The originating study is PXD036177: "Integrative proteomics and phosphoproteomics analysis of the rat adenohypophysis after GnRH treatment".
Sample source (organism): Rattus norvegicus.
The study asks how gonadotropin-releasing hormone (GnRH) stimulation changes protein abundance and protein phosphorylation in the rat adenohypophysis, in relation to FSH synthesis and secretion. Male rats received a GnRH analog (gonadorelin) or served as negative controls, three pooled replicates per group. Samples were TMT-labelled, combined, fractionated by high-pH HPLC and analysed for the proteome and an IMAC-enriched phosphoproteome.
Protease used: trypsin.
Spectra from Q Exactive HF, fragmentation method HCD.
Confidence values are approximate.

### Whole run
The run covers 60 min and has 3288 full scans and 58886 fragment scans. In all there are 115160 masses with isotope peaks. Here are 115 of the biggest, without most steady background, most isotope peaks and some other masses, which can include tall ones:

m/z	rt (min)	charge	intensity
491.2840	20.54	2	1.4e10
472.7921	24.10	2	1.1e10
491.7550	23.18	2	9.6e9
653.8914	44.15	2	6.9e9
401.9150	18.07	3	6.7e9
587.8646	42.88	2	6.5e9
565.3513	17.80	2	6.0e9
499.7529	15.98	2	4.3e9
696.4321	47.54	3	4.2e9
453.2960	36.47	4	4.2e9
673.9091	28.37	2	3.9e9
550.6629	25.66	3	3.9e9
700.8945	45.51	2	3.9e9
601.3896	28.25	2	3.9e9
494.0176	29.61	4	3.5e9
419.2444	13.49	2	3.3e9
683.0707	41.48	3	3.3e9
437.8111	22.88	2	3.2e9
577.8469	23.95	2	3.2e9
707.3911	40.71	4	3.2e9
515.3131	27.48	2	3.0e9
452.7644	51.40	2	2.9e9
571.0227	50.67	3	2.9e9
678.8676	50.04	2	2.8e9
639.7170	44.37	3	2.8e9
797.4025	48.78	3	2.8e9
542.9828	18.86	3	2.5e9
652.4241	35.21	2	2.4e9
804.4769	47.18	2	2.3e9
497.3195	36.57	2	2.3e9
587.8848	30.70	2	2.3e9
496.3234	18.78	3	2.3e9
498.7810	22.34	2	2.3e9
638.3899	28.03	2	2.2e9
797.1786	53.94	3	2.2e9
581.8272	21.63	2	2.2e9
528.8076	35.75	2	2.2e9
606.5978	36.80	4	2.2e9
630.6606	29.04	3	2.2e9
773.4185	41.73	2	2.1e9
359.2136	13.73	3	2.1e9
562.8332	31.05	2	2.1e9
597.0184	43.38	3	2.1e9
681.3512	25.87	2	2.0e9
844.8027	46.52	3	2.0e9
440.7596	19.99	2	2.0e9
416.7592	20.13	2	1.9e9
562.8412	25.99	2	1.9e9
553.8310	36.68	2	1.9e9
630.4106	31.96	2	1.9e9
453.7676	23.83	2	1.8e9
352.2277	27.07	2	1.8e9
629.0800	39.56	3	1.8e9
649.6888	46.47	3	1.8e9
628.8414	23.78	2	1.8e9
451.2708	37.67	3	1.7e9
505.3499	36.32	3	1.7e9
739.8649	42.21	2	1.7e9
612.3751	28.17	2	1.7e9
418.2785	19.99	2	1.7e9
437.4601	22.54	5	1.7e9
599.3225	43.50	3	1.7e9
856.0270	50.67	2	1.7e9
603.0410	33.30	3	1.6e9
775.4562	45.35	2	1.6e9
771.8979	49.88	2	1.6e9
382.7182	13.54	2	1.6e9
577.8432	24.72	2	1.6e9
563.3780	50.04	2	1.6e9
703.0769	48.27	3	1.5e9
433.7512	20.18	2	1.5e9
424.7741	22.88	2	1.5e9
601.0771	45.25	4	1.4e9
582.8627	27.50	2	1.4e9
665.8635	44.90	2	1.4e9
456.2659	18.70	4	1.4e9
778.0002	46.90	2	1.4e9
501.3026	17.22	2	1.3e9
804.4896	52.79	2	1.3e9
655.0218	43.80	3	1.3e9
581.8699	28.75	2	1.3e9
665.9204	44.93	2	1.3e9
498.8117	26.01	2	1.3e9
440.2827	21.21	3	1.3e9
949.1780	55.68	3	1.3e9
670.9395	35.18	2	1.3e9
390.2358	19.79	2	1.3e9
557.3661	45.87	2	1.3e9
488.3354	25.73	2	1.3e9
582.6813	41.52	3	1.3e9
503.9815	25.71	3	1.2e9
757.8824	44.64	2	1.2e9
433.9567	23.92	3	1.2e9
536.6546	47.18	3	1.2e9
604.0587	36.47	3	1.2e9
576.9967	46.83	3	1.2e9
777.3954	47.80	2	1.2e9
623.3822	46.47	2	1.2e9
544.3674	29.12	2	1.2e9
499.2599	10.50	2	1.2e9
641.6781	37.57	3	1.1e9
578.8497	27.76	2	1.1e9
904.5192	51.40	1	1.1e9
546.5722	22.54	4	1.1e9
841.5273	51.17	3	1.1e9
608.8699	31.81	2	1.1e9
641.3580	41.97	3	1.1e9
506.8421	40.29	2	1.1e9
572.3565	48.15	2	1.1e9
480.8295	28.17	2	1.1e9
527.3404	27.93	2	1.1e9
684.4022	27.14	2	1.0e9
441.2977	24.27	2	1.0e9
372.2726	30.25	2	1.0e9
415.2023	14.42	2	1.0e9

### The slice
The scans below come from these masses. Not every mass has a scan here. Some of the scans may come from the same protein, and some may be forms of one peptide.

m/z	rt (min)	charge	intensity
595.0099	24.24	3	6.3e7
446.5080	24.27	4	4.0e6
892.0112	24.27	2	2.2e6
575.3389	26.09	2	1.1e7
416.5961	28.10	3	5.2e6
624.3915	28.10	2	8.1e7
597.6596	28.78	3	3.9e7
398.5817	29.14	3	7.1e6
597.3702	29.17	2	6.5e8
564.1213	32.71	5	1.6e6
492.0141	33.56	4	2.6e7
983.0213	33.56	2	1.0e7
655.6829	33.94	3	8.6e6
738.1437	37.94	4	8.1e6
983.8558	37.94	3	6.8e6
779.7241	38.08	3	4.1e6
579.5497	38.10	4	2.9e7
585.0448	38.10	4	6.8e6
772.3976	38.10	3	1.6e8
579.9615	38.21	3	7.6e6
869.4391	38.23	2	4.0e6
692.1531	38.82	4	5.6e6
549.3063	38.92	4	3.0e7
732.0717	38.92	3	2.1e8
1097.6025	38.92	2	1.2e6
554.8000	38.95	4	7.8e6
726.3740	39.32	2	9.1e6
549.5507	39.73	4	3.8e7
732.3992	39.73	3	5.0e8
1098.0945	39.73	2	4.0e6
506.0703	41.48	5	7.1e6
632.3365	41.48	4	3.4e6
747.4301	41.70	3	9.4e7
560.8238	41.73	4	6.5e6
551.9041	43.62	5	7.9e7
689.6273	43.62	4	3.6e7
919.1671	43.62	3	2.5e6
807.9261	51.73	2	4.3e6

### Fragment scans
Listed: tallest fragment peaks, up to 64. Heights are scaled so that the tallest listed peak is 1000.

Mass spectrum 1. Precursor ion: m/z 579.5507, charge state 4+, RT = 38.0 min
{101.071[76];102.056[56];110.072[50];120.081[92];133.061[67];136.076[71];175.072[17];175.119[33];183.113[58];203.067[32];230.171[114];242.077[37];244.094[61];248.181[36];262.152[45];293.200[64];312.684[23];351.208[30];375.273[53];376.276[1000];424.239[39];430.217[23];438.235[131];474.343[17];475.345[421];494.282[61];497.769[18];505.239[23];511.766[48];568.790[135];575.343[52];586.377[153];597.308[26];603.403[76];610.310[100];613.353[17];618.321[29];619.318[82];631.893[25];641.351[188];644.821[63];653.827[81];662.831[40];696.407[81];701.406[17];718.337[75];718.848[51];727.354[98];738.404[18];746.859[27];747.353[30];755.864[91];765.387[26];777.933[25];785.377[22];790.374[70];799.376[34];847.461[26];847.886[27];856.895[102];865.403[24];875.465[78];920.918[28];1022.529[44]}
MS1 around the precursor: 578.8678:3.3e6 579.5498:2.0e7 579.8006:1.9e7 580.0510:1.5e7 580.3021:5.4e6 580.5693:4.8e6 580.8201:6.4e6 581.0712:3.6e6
Identified fragments:
y1 376.276
y2 475.345
y3 603.403
b2 494.282
b3 641.351
b4 738.404
b5 875.465
b5++ 438.235
b6 1022.529
b6++ 511.766
b7++ 568.790
b8++ 619.318
b9++ 662.831
b10++ 727.354
b11++ 755.864
b12++ 799.376
b13++ 856.895
b14++ 920.918
y3-NH3 586.377
y4-NH3 701.406
y4-NH3++ 351.208
b8-H2O++ 610.310
b9-H2O++ 653.827
b11-H2O++ 746.859
b11-NH3++ 747.353
b12-H2O++ 790.374
b13-H2O++ 847.886
a3 613.353
SD-CO internal 175.072
SD internal 203.067
DQ internal 244.094
Imm-Q 101.071
Imm-E 102.056
Imm-H 110.072
Imm-F 120.081
Imm-Y 136.076
cleaved tag 230.171
Rank 1: [TMT6plex]-TYFPHFNTSEGSDQVK[TMT6plex]
How sure: 0.99

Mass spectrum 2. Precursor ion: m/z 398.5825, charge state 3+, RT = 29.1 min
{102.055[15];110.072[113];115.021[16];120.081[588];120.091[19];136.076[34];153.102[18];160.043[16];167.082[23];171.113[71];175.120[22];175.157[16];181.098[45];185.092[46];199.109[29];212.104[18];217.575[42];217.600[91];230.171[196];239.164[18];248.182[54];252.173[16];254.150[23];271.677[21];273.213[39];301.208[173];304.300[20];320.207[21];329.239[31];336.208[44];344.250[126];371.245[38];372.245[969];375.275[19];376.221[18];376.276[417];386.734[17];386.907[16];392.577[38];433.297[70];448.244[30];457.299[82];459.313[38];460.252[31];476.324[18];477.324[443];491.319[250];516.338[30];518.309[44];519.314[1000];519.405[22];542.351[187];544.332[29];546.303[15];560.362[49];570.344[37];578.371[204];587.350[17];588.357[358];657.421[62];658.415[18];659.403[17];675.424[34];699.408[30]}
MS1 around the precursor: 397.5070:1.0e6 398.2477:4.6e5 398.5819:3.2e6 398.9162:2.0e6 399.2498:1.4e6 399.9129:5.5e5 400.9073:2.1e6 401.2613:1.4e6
Identified fragments:
y1 376.276
y2 477.324
y2++ 239.164
y3 578.371
y4 675.424
b1 301.208
b2 372.245
b3 519.314
y2-H2O 459.313
y3-H2O 560.362
y4-H2O 657.421
b5-H2O 699.408
a1 273.213
a2 344.250
a3 491.319
p-H2O+++ 392.577
PT-CO internal 171.113
PT-H2O internal 181.098
PT internal 199.109
Imm-F 120.081
cleaved tag 230.171
Rank 1: [TMT6plex]-AAFPTTK[TMT6plex]
How sure: 0.99

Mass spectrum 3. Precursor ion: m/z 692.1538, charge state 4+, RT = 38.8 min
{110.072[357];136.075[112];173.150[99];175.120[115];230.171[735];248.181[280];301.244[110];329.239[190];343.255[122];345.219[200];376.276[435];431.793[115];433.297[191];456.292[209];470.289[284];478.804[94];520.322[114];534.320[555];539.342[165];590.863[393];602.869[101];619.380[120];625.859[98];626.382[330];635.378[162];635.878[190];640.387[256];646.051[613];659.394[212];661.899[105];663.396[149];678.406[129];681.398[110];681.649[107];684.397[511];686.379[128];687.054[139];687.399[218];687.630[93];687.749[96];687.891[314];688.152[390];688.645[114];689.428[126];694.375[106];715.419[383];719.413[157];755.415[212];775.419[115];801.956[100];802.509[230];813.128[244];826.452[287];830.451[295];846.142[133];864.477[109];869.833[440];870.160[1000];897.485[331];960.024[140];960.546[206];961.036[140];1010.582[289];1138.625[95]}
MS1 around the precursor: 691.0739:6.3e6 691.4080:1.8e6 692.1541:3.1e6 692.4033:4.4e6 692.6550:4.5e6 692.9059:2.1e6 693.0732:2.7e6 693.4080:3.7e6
Identified fragments:
y1 376.276
y2 433.297
y3 619.380
y6++ 625.859
y10+++ 646.051
y11+++ 684.397
y14+++ 775.419
y15+++ 813.128
b1 329.239
b5 715.419
b6 830.451
b8-H2O++ 635.878
a1 301.244
p-NH3++++ 687.891
cleaved tag 230.171
Rank 1: [TMT6plex]-VLSADDK[TMT6plex]TNIK[TMT6plex]NC[Carbamidomethyl]WGK[TMT6plex]
How sure: 0.99

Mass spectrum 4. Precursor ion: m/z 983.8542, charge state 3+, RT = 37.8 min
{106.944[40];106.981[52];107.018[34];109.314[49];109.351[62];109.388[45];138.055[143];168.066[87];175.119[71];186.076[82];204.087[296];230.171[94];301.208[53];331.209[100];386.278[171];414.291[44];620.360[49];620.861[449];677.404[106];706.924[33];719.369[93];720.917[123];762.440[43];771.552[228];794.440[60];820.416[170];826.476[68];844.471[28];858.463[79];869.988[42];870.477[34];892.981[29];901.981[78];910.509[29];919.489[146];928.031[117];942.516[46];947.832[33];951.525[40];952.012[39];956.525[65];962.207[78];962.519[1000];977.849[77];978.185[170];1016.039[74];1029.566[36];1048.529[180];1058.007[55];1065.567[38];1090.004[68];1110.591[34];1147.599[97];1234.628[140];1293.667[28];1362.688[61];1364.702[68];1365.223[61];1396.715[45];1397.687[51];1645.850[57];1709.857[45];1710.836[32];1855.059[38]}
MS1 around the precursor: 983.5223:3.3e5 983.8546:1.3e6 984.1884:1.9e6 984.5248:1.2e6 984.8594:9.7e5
Identified fragments:
y1 175.119
y3 331.209
y7 719.369
y8 820.416
y9 919.489
y10 1048.529
y11 1147.599
y12 1234.628
y13 1362.688
y16 1709.857
y20++ 1090.004
b1 301.208
b2 414.291
b3 771.552
b3++ 386.278
b7++ 620.861
b8++ 677.404
b9++ 720.917
b10++ 794.440
b11++ 858.463
b12++ 901.981
b13++ 951.525
b14++ 1016.039
b15++ 1065.567
y16-CH4SO 1645.850
y20-CH4SO++ 1058.007
b12-H2O++ 892.981
b13-H2O++ 942.516
p-CH4SO+++ 962.519
p-H2O+++ 977.849
p-NH3+++ 978.185
cleaved tag 230.171
Rank 1: [TMT6plex]-ALK[TMT6plex]PPC[Carbamidomethyl]DLSM[Oxidation]QSVEVTGTTEGVR
How sure: 0.99

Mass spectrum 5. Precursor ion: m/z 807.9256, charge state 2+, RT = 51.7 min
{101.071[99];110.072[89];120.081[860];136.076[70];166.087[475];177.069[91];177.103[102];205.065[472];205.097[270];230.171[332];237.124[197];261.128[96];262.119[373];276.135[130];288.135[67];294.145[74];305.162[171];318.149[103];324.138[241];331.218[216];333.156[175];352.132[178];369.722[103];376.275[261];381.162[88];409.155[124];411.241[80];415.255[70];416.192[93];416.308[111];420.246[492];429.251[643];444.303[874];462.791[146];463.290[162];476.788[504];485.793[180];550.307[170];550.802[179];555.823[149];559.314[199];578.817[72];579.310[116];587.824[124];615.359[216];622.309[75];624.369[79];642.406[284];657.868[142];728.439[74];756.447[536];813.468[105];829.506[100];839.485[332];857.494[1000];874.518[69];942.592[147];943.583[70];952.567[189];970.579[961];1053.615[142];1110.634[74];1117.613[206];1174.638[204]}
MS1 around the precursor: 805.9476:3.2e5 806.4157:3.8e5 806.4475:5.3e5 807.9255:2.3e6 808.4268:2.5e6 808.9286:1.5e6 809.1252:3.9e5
Identified fragments:
y1 166.087
y2 237.124
y3 294.145
b1 331.218
b2 444.303
b4 642.406
b5 756.447
b6 857.494
b7 970.579
b8 1117.613
b9 1174.638
y3-H2O 276.135
b6-H2O 839.485
b7-H2O 952.567
b8-CH4SO 1053.615
b9-CH4SO 1110.634
a2 416.308
M[Oxidation]G-CO internal 177.069
GF-CO internal 177.103
M[Oxidation]G internal 205.065
GF internal 205.097
LM[Oxidation] internal 261.128
GFG internal 262.119
LM[Oxidation]G internal 318.149
GFGA internal 333.156
M[Oxidation]GF internal 352.132
M[Oxidation]GFG internal 409.155
Imm-F 120.081
cleaved tag 230.171
Rank 1: [TMT6plex]-TLPTNTLM[Oxidation]GFGAF
How sure: 0.99

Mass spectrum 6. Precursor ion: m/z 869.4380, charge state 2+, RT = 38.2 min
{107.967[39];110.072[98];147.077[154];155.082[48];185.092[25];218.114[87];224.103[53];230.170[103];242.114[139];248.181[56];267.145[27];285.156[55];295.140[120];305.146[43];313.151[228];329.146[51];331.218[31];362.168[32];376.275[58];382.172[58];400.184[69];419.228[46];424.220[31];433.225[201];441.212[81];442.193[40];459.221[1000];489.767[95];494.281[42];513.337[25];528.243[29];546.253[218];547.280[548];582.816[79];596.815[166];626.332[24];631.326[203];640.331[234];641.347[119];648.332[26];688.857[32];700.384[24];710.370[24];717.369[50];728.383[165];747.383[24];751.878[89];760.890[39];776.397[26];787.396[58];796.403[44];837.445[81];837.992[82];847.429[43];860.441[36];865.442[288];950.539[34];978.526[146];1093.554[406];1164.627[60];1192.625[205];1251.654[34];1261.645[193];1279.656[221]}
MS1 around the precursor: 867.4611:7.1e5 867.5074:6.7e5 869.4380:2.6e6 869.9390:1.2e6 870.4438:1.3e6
Identified fragments:
y1 147.077
y2 218.114
y3 305.146
y4 362.168
y5 459.221
y6 546.253
b1 331.218
b2 494.281
b3 641.347
b4 728.383
b5 865.442
b6 978.526
b7 1093.554
b7++ 547.280
b8 1192.625
b8++ 596.815
b9 1279.656
b9++ 640.331
b10++ 688.857
b11++ 717.369
b12++ 760.890
b13++ 796.403
y5-H2O 441.212
y5-NH3 442.193
y6-H2O 528.243
b4-H2O 710.370
b5-H2O 847.429
b9-H2O 1261.645
b9-H2O++ 631.326
b12-H2O++ 751.878
b13-H2O++ 787.396
a4 700.384
a5 837.445
a8 1164.627
a9 1251.654
PG internal 155.082
SP internal 185.092
SPG-H2O internal 224.103
SPG internal 242.114
PGSA internal 313.151
SPGS internal 329.146
Imm-H 110.072
cleaved tag 230.170
Rank 1: [TMT6plex]-TYFSHIDVSPGSAQ
How sure: 0.99

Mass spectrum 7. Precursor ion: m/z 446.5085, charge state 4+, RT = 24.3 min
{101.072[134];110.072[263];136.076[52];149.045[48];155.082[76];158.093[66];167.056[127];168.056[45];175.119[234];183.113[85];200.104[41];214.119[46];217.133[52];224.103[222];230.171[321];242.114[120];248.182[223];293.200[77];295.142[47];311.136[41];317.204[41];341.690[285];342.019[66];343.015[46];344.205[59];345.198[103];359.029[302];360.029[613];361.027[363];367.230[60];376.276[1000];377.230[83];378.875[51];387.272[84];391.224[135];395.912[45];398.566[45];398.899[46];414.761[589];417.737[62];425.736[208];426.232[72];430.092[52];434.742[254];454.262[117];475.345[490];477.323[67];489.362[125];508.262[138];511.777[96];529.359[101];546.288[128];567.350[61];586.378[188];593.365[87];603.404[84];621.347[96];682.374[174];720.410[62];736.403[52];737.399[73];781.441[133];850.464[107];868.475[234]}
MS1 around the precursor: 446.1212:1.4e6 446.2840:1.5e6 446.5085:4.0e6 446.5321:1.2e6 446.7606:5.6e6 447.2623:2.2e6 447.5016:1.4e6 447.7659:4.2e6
Identified fragments:
y1 376.276
y2 475.345
y3 603.404
b1 317.204
b2 454.262
b3 567.350
b4 682.374
b4++ 341.690
b5 781.441
b5++ 391.224
b6 868.475
b6++ 434.742
b8++ 511.777
y3-NH3 586.378
b6-H2O 850.464
b6-H2O++ 425.736
b9-H2O++ 546.288
PG internal 155.082
AQ internal 200.104
SPG-H2O internal 224.103
SPG internal 242.114
Imm-Q 101.072
Imm-H 110.072
cleaved tag 230.171
Rank 1: [TMT6plex]-SHIDVSPGSAQVK[TMT6plex]
How sure: 0.99

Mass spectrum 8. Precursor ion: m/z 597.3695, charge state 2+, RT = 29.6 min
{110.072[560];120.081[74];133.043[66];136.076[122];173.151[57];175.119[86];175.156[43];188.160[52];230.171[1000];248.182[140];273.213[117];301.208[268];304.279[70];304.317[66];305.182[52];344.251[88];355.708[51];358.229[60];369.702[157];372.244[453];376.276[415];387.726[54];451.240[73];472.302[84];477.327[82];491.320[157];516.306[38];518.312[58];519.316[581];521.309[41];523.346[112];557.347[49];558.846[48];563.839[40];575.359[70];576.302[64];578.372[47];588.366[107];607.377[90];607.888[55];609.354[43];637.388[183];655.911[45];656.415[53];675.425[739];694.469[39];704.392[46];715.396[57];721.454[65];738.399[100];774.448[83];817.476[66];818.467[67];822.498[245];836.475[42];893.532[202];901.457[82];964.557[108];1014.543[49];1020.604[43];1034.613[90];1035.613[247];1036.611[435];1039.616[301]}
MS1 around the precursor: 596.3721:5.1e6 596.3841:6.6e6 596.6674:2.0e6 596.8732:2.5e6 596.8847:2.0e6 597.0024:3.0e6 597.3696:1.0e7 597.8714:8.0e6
The same neutral mass as scan 2, in a different charge state and at about the same time. Recurring here: scan 2's b1, b2, b3, y1, y2, y3 and y4.
Identified fragments:
y1 376.276
y2 477.327
y3 578.372
y4 675.425
y5 822.498
y6 893.532
b1 301.208
b2 372.244
b3 519.316
b6 818.467
a1 273.213
a2 344.251
a3 491.320
p-H2O++ 588.366
Imm-F 120.081
cleaved tag 230.171
Rank 1: [TMT6plex]-AAFPTTK[TMT6plex]
How sure: 0.99

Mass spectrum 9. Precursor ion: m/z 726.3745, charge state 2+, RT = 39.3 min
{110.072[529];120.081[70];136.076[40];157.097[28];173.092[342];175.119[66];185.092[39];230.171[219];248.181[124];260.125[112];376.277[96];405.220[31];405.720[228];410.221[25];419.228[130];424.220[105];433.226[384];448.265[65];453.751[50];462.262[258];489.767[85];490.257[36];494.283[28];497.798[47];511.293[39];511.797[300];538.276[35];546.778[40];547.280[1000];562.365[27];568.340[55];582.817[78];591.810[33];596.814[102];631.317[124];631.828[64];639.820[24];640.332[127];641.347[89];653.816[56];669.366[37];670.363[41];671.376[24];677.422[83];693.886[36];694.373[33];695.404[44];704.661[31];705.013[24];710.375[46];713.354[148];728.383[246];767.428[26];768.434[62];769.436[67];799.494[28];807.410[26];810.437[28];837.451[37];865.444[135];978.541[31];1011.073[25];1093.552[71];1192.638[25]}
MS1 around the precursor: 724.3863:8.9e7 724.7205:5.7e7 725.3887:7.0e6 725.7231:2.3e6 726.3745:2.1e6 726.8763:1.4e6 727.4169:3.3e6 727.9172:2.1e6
Against scan 6, this peptide measures about 286.13 Da lighter. The peaks in common include scan 6's b2, b3, b4, b5, b7, b7++, b8++ and b9++. Shifted by that mass: that scan's y5 to 173.092 (y2 here), y6 to 260.125 (y3 here).
Identified fragments:
y2 173.092
y3 260.125
b2 494.283
b3 641.347
b4 728.383
b5 865.444
b5++ 433.226
b6++ 489.767
b7 1093.552
b7++ 547.280
b8++ 596.814
b9++ 640.332
b4-H2O 710.375
b5-H2O++ 424.220
b7-H2O++ 538.276
a5 837.451
SP-CO internal 157.097
SP internal 185.092
Imm-H 110.072
Imm-F 120.081
Imm-Y 136.076
cleaved tag 230.171
Rank 1: [TMT6plex]-TYFSHIDVSPG
How sure: 0.99

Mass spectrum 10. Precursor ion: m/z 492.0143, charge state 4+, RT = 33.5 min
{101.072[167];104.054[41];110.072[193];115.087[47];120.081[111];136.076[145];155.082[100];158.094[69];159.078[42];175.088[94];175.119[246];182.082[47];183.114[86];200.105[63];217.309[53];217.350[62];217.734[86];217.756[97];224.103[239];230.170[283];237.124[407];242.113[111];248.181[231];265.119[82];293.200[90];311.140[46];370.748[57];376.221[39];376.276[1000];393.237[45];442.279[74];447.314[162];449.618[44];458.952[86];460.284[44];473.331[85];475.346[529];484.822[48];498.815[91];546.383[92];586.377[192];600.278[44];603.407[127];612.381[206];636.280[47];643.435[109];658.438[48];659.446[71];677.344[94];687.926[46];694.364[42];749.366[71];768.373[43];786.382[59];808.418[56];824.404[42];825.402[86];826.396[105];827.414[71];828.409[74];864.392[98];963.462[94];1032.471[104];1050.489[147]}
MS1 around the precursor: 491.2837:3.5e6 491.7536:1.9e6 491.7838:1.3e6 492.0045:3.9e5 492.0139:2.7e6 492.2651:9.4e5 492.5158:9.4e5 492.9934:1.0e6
Compared with scan 7, this peptide measures about 182.02 Da heavier. Recurring here: scan 7's y1, y2 and y3. Shifted by that mass: scan 7's b2 to 636.280 (b5 here), b3 to 749.366 (b6 here), b4 to 864.392 (b7 here), b5 to 963.462 (b8 here), b6 to 1050.489 (b9 here).
Identified fragments:
y1 376.276
y2 475.346
y3 603.407
b2 265.119
b5 636.280
b6 749.366
b7 864.392
b8 963.462
b9 1050.489
y3-NH3 586.377
b9-H2O 1032.471
b15-H2O++ 786.382
a2 237.124
PG internal 155.082
SA internal 159.078
AQ internal 200.105
SPG-H2O internal 224.103
SPG internal 242.113
YF internal 311.140
Imm-Q 101.072
Imm-H 110.072
Imm-F 120.081
Imm-Y 136.076
cleaved tag 230.170
Rank 1: TYFSHIDVSPGSAQVK[TMT6plex]
How sure: 0.99

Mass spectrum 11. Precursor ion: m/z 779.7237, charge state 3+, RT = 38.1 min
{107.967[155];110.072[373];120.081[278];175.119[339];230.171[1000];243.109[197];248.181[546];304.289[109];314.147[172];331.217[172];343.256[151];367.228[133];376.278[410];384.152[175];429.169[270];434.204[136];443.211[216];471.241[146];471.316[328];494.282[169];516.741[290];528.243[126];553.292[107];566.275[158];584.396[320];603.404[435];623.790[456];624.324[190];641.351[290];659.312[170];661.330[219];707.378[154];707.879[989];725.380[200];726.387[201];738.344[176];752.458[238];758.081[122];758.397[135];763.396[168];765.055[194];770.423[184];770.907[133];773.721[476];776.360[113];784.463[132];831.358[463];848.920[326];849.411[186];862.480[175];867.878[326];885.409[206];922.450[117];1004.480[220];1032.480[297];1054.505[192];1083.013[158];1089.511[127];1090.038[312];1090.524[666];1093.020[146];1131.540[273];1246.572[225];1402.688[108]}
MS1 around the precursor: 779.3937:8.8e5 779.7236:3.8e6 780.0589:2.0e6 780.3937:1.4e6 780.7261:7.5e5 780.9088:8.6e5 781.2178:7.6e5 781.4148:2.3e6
Identified fragments:
y1 376.278
y3 603.404
y6 862.480
y13++ 848.920
y13+++ 566.275
y14++ 922.450
b1 331.217
b2 494.282
b3 641.351
b10++ 738.344
b13++ 867.878
p-H2O+++ 773.721
Imm-H 110.072
Imm-F 120.081
cleaved tag 230.171
Rank 1: [TMT6plex]-TYFPHFNTSEGSDQVK[TMT6plex] + a sodium ion in place of a proton (+21.982 Da) (site open)
How sure: 0.40

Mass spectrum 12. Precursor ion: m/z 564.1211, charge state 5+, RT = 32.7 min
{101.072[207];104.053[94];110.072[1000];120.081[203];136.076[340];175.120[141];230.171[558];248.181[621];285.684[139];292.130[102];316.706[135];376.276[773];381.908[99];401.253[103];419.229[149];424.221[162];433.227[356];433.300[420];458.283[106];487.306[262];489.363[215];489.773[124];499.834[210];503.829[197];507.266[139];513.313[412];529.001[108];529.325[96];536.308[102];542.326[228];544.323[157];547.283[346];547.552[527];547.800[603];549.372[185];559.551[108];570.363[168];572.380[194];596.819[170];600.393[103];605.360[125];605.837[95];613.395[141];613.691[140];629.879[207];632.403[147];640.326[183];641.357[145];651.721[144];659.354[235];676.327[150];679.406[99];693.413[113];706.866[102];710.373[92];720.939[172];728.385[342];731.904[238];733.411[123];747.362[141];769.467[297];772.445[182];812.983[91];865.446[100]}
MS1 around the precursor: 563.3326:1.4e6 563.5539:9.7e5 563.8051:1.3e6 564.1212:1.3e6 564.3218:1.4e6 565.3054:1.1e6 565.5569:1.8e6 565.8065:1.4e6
Against scan 6, this peptide measures about 1078.71 Da heavier. Shared peaks include scan 6's b3, b4, b5, b7++, b8++ and b9++.
Identified fragments:
y1 376.276
y2 433.300
y3 570.363
y3++ 285.684
y5++ 499.834
y6++ 549.372
y7++ 613.395
y10++ 720.939
y11++ 769.467
y11+++ 513.313
y12++ 812.983
y12+++ 542.326
y14+++ 613.691
b3 641.357
b4 728.385
b5 865.446
b5++ 433.227
b6++ 489.773
b7++ 547.283
b8++ 596.819
b9++ 640.326
b4-H2O 710.373
b5-H2O++ 424.221
Imm-Q 101.072
Imm-H 110.072
Imm-F 120.081
Imm-Y 136.076
cleaved tag 230.171
Rank 1: [TMT6plex]-TYFSHIDVSPGSAQVK[TMT6plex]AHGK[TMT6plex]
How sure: 0.99

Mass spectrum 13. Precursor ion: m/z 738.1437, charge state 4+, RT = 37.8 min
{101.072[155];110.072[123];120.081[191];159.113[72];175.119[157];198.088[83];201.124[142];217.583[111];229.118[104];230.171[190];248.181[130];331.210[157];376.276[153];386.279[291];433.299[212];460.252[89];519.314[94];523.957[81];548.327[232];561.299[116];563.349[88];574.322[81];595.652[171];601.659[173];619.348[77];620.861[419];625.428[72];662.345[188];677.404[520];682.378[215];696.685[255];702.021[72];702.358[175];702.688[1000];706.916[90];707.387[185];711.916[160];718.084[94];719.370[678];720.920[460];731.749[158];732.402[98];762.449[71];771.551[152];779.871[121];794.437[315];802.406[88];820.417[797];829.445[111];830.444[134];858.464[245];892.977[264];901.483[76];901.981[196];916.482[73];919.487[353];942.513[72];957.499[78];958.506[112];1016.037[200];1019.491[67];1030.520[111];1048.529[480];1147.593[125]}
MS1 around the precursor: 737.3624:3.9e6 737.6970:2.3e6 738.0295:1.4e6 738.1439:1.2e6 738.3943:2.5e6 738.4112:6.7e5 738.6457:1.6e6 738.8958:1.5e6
Same neutral mass as scan 4, in a different charge state and at about the same time. Recurring here: that scan's b14++, y1, y3, y7, y8, y9, y10 and y11.
Identified fragments:
y1 175.119
y3 331.210
y4 460.252
y5 561.299
y6 662.345
y7 719.370
y8 820.417
y9 919.487
y10 1048.529
y11 1147.593
b3 771.551
b3++ 386.279
b6++ 563.349
b7++ 620.861
b8++ 677.404
b9++ 720.920
b10++ 794.437
b11++ 858.464
b12++ 901.981
b14++ 1016.037
y8-H2O 802.406
y9-H2O 901.483
y10-H2O 1030.520
b9-H2O++ 711.916
b12-H2O++ 892.977
b13-H2O++ 942.513
LS internal 201.124
DL internal 229.118
Imm-Q 101.072
cleaved tag 230.171
Rank 1: [TMT6plex]-ALK[TMT6plex]PPC[Carbamidomethyl]DLSM[Oxidation]QSVEVTGTTEGVR
How sure: 0.99

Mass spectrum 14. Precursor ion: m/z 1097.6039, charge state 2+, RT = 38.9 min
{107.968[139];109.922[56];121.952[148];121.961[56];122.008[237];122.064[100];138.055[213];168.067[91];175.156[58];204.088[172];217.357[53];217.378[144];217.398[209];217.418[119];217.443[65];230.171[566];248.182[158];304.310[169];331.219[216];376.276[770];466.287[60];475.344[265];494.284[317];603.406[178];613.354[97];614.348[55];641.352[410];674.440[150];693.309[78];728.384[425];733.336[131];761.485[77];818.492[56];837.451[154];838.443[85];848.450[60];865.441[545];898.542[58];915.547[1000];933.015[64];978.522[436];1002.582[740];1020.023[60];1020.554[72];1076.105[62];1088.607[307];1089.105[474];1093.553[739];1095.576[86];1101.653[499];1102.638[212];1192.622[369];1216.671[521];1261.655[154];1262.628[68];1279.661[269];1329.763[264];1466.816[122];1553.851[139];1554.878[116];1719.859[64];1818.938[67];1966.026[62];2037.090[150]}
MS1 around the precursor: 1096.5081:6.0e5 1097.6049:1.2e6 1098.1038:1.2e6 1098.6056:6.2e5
Against scan 10, the neutral mass is about 229.17 Da heavier. Shared peaks include scan 10's y1, y2 and y3. Moved by the same mass: that scan's b2 to 494.284, b5 to 865.441, b6 to 978.522, b7 to 1093.553, b8 to 1192.622.
Identified fragments:
y1 376.276
y2 475.344
y3 603.406
y4 674.440
y6 818.492
y7 915.547
y8 1002.582
y9 1101.653
y10 1216.671
y11 1329.763
y12 1466.816
y13 1553.851
b1 331.219
b2 494.284
b3 641.352
b4 728.384
b5 865.441
b6 978.522
b7 1093.553
b8 1192.622
b9 1279.661
b14 1719.859
b15 1818.938
b9-H2O 1261.655
a2 466.287
a3 613.354
a5 837.451
p-H2O++ 1088.607
cleaved tag 230.171
p-H2O++ 13C 1089.105
Rank 1: [TMT6plex]-TYFSHIDVSPGSAQVK[TMT6plex]
How sure: 0.99

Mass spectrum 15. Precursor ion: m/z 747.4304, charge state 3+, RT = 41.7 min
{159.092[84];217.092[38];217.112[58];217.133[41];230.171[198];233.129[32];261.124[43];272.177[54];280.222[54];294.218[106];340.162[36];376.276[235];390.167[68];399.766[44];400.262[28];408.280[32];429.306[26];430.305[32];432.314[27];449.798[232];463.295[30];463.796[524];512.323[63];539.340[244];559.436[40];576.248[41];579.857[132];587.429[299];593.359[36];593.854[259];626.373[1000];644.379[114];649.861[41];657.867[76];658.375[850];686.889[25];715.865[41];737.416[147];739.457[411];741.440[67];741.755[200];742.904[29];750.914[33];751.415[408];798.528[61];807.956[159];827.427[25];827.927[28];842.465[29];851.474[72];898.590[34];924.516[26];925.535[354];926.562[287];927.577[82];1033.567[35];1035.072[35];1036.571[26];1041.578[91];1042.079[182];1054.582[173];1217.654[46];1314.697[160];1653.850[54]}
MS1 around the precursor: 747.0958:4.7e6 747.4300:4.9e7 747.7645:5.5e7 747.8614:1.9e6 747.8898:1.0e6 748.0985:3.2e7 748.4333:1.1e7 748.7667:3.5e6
Identified fragments:
y1 376.276
y2 539.340
y3 626.373
y4 739.457
y5 925.535
y6 1054.582
y7 1217.654
y8 1314.697
y11 1653.850
y11++ 827.427
b1 587.429
b1++ 294.218
b3 798.528
b3++ 399.766
b4++ 463.796
b5++ 512.323
b6++ 593.854
b7++ 658.375
b8++ 751.415
b9++ 807.956
b10++ 851.474
y6-H2O 1036.571
b7-NH3++ 649.861
b8-NH3++ 742.904
b10-H2O++ 842.465
a1 559.436
p-NH3+++ 741.755
PY-CO internal 233.129
PY internal 261.124
PNQ internal 340.162
PYE internal 390.167
PYEW internal 576.248
Imm-W 159.092
cleaved tag 230.171
y11++ 13C 827.927
Rank 1: [TMT6plex]-K[TMT6plex]PNQPYEWISYK[TMT6plex]
How sure: 0.99

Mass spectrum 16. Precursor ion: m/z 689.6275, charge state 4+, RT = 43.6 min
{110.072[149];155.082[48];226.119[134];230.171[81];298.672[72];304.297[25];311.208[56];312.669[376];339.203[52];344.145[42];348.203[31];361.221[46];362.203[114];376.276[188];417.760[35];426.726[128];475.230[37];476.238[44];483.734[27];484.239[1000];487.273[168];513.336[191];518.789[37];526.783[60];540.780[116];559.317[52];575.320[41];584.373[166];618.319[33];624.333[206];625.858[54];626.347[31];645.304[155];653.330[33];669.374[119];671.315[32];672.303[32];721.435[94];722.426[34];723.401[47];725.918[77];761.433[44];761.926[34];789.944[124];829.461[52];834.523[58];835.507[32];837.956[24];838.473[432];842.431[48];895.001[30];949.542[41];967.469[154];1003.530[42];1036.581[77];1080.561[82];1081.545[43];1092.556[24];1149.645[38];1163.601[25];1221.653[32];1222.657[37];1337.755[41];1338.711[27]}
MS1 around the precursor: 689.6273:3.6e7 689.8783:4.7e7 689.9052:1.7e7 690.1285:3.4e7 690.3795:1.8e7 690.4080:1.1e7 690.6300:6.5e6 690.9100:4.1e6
Identified fragments:
y1 376.276
y2 513.336
y3 584.373
y4 721.435
y4++ 361.221
y5 834.523
y5++ 417.760
y6 949.542
y7 1036.581
y7++ 518.789
y9++ 625.858
y10 1337.755
y10++ 669.374
y11++ 725.918
y12++ 761.433
y13++ 789.944
y14++ 838.473
y14+++ 559.317
b3 487.273
b4 624.333
b4++ 312.669
b5 723.401
b5++ 362.203
b6++ 426.726
b7 967.469
b7++ 484.239
b8 1080.561
b8++ 540.780
b11++ 653.330
y14-H2O++ 829.461
b7-H2O++ 475.230
PG internal 155.082
PGA internal 226.119
LPGA internal 339.203
VED internal 344.145
Imm-H 110.072
cleaved tag 230.171
Rank 1: [TMT6plex]-AADHVEDLPGALSTLSDLHAHK[TMT6plex]
How sure: 0.99

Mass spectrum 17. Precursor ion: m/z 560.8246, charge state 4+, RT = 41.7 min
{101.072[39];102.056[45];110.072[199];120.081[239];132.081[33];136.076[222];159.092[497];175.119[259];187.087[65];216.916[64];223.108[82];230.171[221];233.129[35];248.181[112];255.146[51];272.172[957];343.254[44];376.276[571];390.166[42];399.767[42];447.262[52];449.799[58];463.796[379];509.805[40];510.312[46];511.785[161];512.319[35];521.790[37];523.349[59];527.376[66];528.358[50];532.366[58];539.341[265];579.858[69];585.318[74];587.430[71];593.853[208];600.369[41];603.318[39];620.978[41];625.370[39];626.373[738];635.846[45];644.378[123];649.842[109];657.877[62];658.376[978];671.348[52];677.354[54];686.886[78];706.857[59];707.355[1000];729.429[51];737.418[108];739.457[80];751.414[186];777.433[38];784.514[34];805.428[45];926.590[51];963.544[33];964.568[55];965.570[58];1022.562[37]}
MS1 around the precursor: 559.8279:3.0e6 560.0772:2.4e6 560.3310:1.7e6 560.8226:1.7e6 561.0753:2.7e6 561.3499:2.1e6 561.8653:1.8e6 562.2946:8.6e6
Same neutral mass as scan 15, at another charge and at about the same time. Shared peaks include that scan's b5++, b6++, b7++, b8++, y1, y2, y3 and y4.
Identified fragments:
y1 376.276
y2 539.341
y3 626.373
y4 739.457
b1 587.430
b3++ 399.767
b4 926.590
b4++ 463.796
b5++ 512.319
b6++ 593.853
b7++ 658.376
b8++ 751.414
PYE internal 390.166
Imm-Q 101.072
Imm-E 102.056
Imm-Y 136.076
Imm-W 159.092
cleaved tag 230.171
Rank 1: [TMT6plex]-K[TMT6plex]PNQPYEWISYK[TMT6plex]
How sure: 0.99

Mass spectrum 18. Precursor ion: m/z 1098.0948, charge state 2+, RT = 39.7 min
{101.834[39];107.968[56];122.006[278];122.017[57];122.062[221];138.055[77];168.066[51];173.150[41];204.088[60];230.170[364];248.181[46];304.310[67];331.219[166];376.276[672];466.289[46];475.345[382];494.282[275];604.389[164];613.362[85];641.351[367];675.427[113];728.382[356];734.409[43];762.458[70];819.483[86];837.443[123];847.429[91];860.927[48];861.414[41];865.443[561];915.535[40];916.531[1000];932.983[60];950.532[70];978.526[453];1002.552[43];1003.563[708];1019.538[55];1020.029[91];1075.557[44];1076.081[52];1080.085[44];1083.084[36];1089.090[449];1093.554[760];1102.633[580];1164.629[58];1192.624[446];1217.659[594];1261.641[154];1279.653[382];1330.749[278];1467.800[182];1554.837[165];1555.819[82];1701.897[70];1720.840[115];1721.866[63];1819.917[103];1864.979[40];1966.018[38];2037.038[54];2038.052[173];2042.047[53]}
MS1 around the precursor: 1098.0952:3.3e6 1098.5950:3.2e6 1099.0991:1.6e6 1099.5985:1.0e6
Relative to scan 14, the neutral mass is about 0.98 Da heavier. The peaks in common include that scan's b4, b5, b6, b7, b8, b9, y1 and y2. Shifted by that mass: that scan's b14 to 1720.840, b15 to 1819.917, y3 to 604.389, y4 to 675.427, y6 to 819.483.
Identified fragments:
y1 376.276
y2 475.345
y3 604.389
y4 675.427
y5 762.458
y6 819.483
y7 916.531
y8 1003.563
y9 1102.633
y10 1217.659
y11 1330.749
y12 1467.800
y12++ 734.409
y13 1554.837
y14 1701.897
y15 1864.979
y15++ 932.983
b1 331.219
b2 494.282
b3 641.351
b4 728.382
b5 865.443
b6 978.526
b7 1093.554
b8 1192.624
b9 1279.653
b14 1720.840
b14++ 860.927
b15 1819.917
b5-H2O 847.429
b9-H2O 1261.641
a2 466.289
a3 613.362
a5 837.443
a6 950.532
a8 1164.629
p-H2O++ 1089.090
cleaved tag 230.170
Rank 1: [TMT6plex]-TYFSHIDVSPGSAQ[Deamidated]VK[TMT6plex]
How sure: 0.99

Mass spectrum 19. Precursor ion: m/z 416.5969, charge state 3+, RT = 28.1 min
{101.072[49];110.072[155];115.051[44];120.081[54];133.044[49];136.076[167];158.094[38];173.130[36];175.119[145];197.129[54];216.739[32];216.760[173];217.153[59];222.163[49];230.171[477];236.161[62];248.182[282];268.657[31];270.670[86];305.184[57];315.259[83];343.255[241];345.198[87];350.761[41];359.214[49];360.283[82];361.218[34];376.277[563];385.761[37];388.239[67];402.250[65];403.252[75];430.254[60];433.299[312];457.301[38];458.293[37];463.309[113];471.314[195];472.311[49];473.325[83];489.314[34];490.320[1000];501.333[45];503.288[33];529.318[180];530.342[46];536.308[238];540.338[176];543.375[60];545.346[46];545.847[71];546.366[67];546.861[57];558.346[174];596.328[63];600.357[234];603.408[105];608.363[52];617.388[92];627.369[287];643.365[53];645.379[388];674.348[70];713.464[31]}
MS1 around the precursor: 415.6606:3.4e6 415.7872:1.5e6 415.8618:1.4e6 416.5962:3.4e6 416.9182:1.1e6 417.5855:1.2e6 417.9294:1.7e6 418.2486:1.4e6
Identified fragments:
y1 376.277
y2 433.299
y2++ 217.153
y3 490.320
y4 603.408
b1 343.255
b2 471.314
b3 558.346
b4 645.379
y3-H2O 472.311
b3-H2O 540.338
b4-H2O 627.369
a1 315.259
a4 617.388
GG internal 115.051
Imm-Q 101.072
cleaved tag 230.171
Rank 1: [TMT6plex]-IQSSLGGK[TMT6plex]
How sure: 0.99

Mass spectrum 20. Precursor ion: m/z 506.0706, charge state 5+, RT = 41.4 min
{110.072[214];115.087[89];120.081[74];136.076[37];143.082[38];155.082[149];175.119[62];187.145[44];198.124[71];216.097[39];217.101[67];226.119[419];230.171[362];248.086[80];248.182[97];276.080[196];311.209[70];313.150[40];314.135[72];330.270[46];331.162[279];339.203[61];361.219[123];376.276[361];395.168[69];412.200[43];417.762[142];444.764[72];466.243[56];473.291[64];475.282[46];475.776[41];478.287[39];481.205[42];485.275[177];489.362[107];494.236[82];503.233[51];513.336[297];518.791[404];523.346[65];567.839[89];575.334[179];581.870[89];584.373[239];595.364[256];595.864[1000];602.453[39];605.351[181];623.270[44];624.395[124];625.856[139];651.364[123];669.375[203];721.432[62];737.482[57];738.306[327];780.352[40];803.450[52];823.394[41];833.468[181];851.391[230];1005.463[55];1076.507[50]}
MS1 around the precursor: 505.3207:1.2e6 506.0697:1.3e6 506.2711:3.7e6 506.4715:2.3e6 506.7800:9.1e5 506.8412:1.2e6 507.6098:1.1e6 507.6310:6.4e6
Relative to scan 16, the neutral mass is about 229.16 Da lighter. Shared peaks include scan 16's y2, y3, y4, y4++, y5++, y7++, y9++ and y10++. Moved by the same mass: that scan's b4 to 395.168, b5 to 494.236, b7 to 738.306, b8 to 851.391.
Identified fragments:
y1 376.276
y2 513.336
y3 584.373
y4 721.432
y4++ 361.219
y5++ 417.762
y7++ 518.791
y8++ 575.334
y9++ 625.856
y10++ 669.375
b2 143.082
b4 395.168
b5 494.236
b7 738.306
b8 851.391
b10 1005.463
b10++ 503.233
b11 1076.507
a2 115.087
a5 466.243
a8 823.394
PGA internal 226.119
LPGA internal 339.203
DHVE internal 481.205
Imm-H 110.072
cleaved tag 230.171
Rank 1: AADHVEDLPGALSTLSDLHAHK[TMT6plex]
How sure: 0.99

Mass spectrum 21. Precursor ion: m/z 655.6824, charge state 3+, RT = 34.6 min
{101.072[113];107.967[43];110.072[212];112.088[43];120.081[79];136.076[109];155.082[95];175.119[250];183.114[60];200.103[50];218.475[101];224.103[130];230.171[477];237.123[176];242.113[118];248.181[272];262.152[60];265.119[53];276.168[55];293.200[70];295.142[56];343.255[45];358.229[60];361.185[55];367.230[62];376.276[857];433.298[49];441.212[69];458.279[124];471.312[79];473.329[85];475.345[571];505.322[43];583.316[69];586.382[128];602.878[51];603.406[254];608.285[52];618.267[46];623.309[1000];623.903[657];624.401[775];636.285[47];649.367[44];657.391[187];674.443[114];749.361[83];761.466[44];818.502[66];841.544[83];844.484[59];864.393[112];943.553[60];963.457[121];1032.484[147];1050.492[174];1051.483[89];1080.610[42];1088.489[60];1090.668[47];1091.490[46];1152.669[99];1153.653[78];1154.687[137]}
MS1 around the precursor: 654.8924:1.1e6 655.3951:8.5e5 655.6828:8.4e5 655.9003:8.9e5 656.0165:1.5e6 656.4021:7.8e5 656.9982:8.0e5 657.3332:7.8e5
The same neutral mass as scan 10, in a different charge state. Recurring here: that scan's b5, b6, b7, b8, b9, y1, y2 and y3.
Identified fragments:
y1 376.276
y2 475.345
y3 603.406
y4 674.443
y5 761.466
y6 818.502
y7++ 458.279
b2 265.119
b5 636.285
b6 749.361
b7 864.393
b8 963.457
b9 1050.492
y3-NH3 586.382
b5-H2O 618.267
b9-H2O 1032.484
a2 237.123
a5 608.285
SPG-H2O internal 224.103
SPG internal 242.113
PGSAQ internal 441.212
Imm-Q 101.072
Imm-H 110.072
Imm-F 120.081
Imm-Y 136.076
cleaved tag 230.171
Rank 1: TYFSHIDVSPGSAQVK[TMT6plex]
How sure: 0.99

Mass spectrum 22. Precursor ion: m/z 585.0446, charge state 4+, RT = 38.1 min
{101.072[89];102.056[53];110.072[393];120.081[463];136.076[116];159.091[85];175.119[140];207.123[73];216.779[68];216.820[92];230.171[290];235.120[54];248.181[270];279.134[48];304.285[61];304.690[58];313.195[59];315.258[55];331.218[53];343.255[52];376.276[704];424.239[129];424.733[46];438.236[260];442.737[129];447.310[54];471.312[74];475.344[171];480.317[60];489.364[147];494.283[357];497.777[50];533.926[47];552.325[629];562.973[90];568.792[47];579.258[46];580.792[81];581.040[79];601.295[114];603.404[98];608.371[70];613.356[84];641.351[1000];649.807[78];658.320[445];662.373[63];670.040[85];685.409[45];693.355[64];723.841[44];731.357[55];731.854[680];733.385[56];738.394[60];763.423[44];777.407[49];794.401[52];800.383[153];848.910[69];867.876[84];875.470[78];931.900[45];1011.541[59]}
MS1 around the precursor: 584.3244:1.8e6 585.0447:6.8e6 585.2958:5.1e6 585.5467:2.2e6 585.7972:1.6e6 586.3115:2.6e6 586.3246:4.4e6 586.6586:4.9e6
Compared with scan 1, this peptide measures about 21.98 Da heavier. Shared peaks include scan 1's b2, b3, b5, b5++, b7++, y1, y2 and y3. Moved by the same mass, divided by the ion's charge: scan 1's b13++ to 867.876.
Identified fragments:
y1 376.276
y2 475.344
y3 603.404
y6++ 442.737
y9++ 601.295
y10++ 658.320
y11++ 731.854
y12++ 800.383
y12+++ 533.926
y13++ 848.910
b1 331.218
b2 494.283
b3 641.351
b5 875.470
b5++ 438.236
b7++ 568.792
b13++ 867.876
y10-NH3++ 649.807
a3 613.356
p-NH3++++ 580.792
PH-CO internal 207.123
PH internal 235.120
Imm-Q 101.072
Imm-E 102.056
Imm-H 110.072
Imm-F 120.081
Imm-Y 136.076
cleaved tag 230.171
p-NH3++++ 13C 581.040
Rank 1: [TMT6plex]-TYFPHFNTSEGSDQVK[TMT6plex] plus a sodium ion in place of a proton (+21.982 Da), site not determined
How sure: 0.90

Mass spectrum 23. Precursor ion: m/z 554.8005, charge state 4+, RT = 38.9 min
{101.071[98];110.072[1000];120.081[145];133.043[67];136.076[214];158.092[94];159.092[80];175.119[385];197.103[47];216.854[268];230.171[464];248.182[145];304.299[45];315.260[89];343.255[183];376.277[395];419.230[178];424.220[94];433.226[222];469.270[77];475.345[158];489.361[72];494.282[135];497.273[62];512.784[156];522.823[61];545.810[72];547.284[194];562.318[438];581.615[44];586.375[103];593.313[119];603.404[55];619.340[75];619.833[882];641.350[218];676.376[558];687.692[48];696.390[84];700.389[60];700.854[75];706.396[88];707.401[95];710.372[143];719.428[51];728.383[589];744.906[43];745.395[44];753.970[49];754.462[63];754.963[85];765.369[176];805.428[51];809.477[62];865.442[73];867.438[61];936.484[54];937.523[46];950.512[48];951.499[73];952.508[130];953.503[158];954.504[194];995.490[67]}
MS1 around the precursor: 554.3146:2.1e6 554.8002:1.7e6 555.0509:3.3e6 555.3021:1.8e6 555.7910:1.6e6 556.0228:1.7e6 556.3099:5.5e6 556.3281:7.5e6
Identified fragments: -
Rank 1: unassigned

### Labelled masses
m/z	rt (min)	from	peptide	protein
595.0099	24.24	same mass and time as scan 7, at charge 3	[TMT6plex]-SHIDVSPGSAQVK[TMT6plex]	Hba1 (or a close relative)
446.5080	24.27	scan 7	[TMT6plex]-SHIDVSPGSAQVK[TMT6plex]	Hba1 (or a close relative)
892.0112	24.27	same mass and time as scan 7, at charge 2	[TMT6plex]-SHIDVSPGSAQVK[TMT6plex]	Hba1 (or a close relative)
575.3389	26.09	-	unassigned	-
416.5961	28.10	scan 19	[TMT6plex]-IQSSLGGK[TMT6plex]	Acsl1 (or a close relative)
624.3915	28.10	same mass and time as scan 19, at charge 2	[TMT6plex]-IQSSLGGK[TMT6plex]	Acsl1 (or a close relative)
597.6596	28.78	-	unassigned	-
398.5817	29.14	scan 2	[TMT6plex]-AAFPTTK[TMT6plex]	Hba1 (or a close relative)
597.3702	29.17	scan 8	[TMT6plex]-AAFPTTK[TMT6plex]	Hba1 (or a close relative)
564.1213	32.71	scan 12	[TMT6plex]-TYFSHIDVSPGSAQVK[TMT6plex]AHGK[TMT6plex]	Hba1 (or a close relative)
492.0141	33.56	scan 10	TYFSHIDVSPGSAQVK[TMT6plex]	Hba1 (or a close relative)
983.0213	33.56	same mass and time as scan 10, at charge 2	TYFSHIDVSPGSAQVK[TMT6plex]	Hba1 (or a close relative)
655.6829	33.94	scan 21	TYFSHIDVSPGSAQVK[TMT6plex]	Hba1 (or a close relative)
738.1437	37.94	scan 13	[TMT6plex]-ALK[TMT6plex]PPC[Carbamidomethyl]DLSM[Oxidation]QSVEVTGTTEGVR	Acsl1
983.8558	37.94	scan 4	[TMT6plex]-ALK[TMT6plex]PPC[Carbamidomethyl]DLSM[Oxidation]QSVEVTGTTEGVR	Acsl1
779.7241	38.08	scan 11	[TMT6plex]-TYFPHFNTSEGSDQVK[TMT6plex] plus a sodium ion in place of a proton (+21.982 Da), site not determined (only a guess)	a variant or close relative of Hba1, if the peptide is right
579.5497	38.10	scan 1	[TMT6plex]-TYFPHFNTSEGSDQVK[TMT6plex]	a variant or close relative of Hba1
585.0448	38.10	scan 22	[TMT6plex]-TYFPHFNTSEGSDQVK[TMT6plex] with a sodium ion in place of a proton (+21.982 Da) (unlocalised)	a variant or close relative of Hba1
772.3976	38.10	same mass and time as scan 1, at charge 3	[TMT6plex]-TYFPHFNTSEGSDQVK[TMT6plex]	a variant or close relative of Hba1
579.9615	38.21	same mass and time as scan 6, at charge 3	[TMT6plex]-TYFSHIDVSPGSAQ	Hba1 (or a close relative)
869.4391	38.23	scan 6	[TMT6plex]-TYFSHIDVSPGSAQ	Hba1 (or a close relative)
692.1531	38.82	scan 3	[TMT6plex]-VLSADDK[TMT6plex]TNIK[TMT6plex]NC[Carbamidomethyl]WGK[TMT6plex]	Hba1 (or a close relative)
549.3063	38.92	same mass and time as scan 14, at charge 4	[TMT6plex]-TYFSHIDVSPGSAQVK[TMT6plex]	Hba1 (or a close relative)
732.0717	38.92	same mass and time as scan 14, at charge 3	[TMT6plex]-TYFSHIDVSPGSAQVK[TMT6plex]	Hba1 (or a close relative)
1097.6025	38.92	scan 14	[TMT6plex]-TYFSHIDVSPGSAQVK[TMT6plex]	Hba1 (or a close relative)
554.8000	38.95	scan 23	unassigned	-
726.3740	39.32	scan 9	[TMT6plex]-TYFSHIDVSPG	Hba1 (or a close relative)
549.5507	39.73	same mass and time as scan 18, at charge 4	[TMT6plex]-TYFSHIDVSPGSAQ[Deamidated]VK[TMT6plex]	Hba1 (or a close relative)
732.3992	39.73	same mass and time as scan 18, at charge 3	[TMT6plex]-TYFSHIDVSPGSAQ[Deamidated]VK[TMT6plex]	Hba1 (or a close relative)
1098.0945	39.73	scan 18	[TMT6plex]-TYFSHIDVSPGSAQ[Deamidated]VK[TMT6plex]	Hba1 (or a close relative)
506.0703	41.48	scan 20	AADHVEDLPGALSTLSDLHAHK[TMT6plex]	Hba1 (or a close relative)
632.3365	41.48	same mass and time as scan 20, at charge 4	AADHVEDLPGALSTLSDLHAHK[TMT6plex]	Hba1 (or a close relative)
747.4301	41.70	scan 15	[TMT6plex]-K[TMT6plex]PNQPYEWISYK[TMT6plex]	Acsl1
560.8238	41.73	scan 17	[TMT6plex]-K[TMT6plex]PNQPYEWISYK[TMT6plex]	Acsl1
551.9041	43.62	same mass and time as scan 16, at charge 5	[TMT6plex]-AADHVEDLPGALSTLSDLHAHK[TMT6plex]	Hba1 (or a close relative)
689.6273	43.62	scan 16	[TMT6plex]-AADHVEDLPGALSTLSDLHAHK[TMT6plex]	Hba1 (or a close relative)
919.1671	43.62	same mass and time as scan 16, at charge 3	[TMT6plex]-AADHVEDLPGALSTLSDLHAHK[TMT6plex]	Hba1 (or a close relative)
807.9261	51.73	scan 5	[TMT6plex]-TLPTNTLM[Oxidation]GFGAF	Acsl1

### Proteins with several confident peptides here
- Scans 1, 2, 3, 6, 7, 8, 9, 10, 12, 14, 16, 18, 20, 21 and 22: 9 peptides of Hemoglobin subunit alpha-1/2 (Hba1, P01946) or of its close relatives. Scan 11 may belong here too.
- Scans 4, 5, 13, 15, 17 and 19: 4 peptides of Long-chain-fatty-acid--CoA ligase 1 (Acsl1, P18163). These scans cover residues 24-36, 50-72, 114-125 and 421-428 of its 699 residues. 1 of the peptides could also come from a close relative.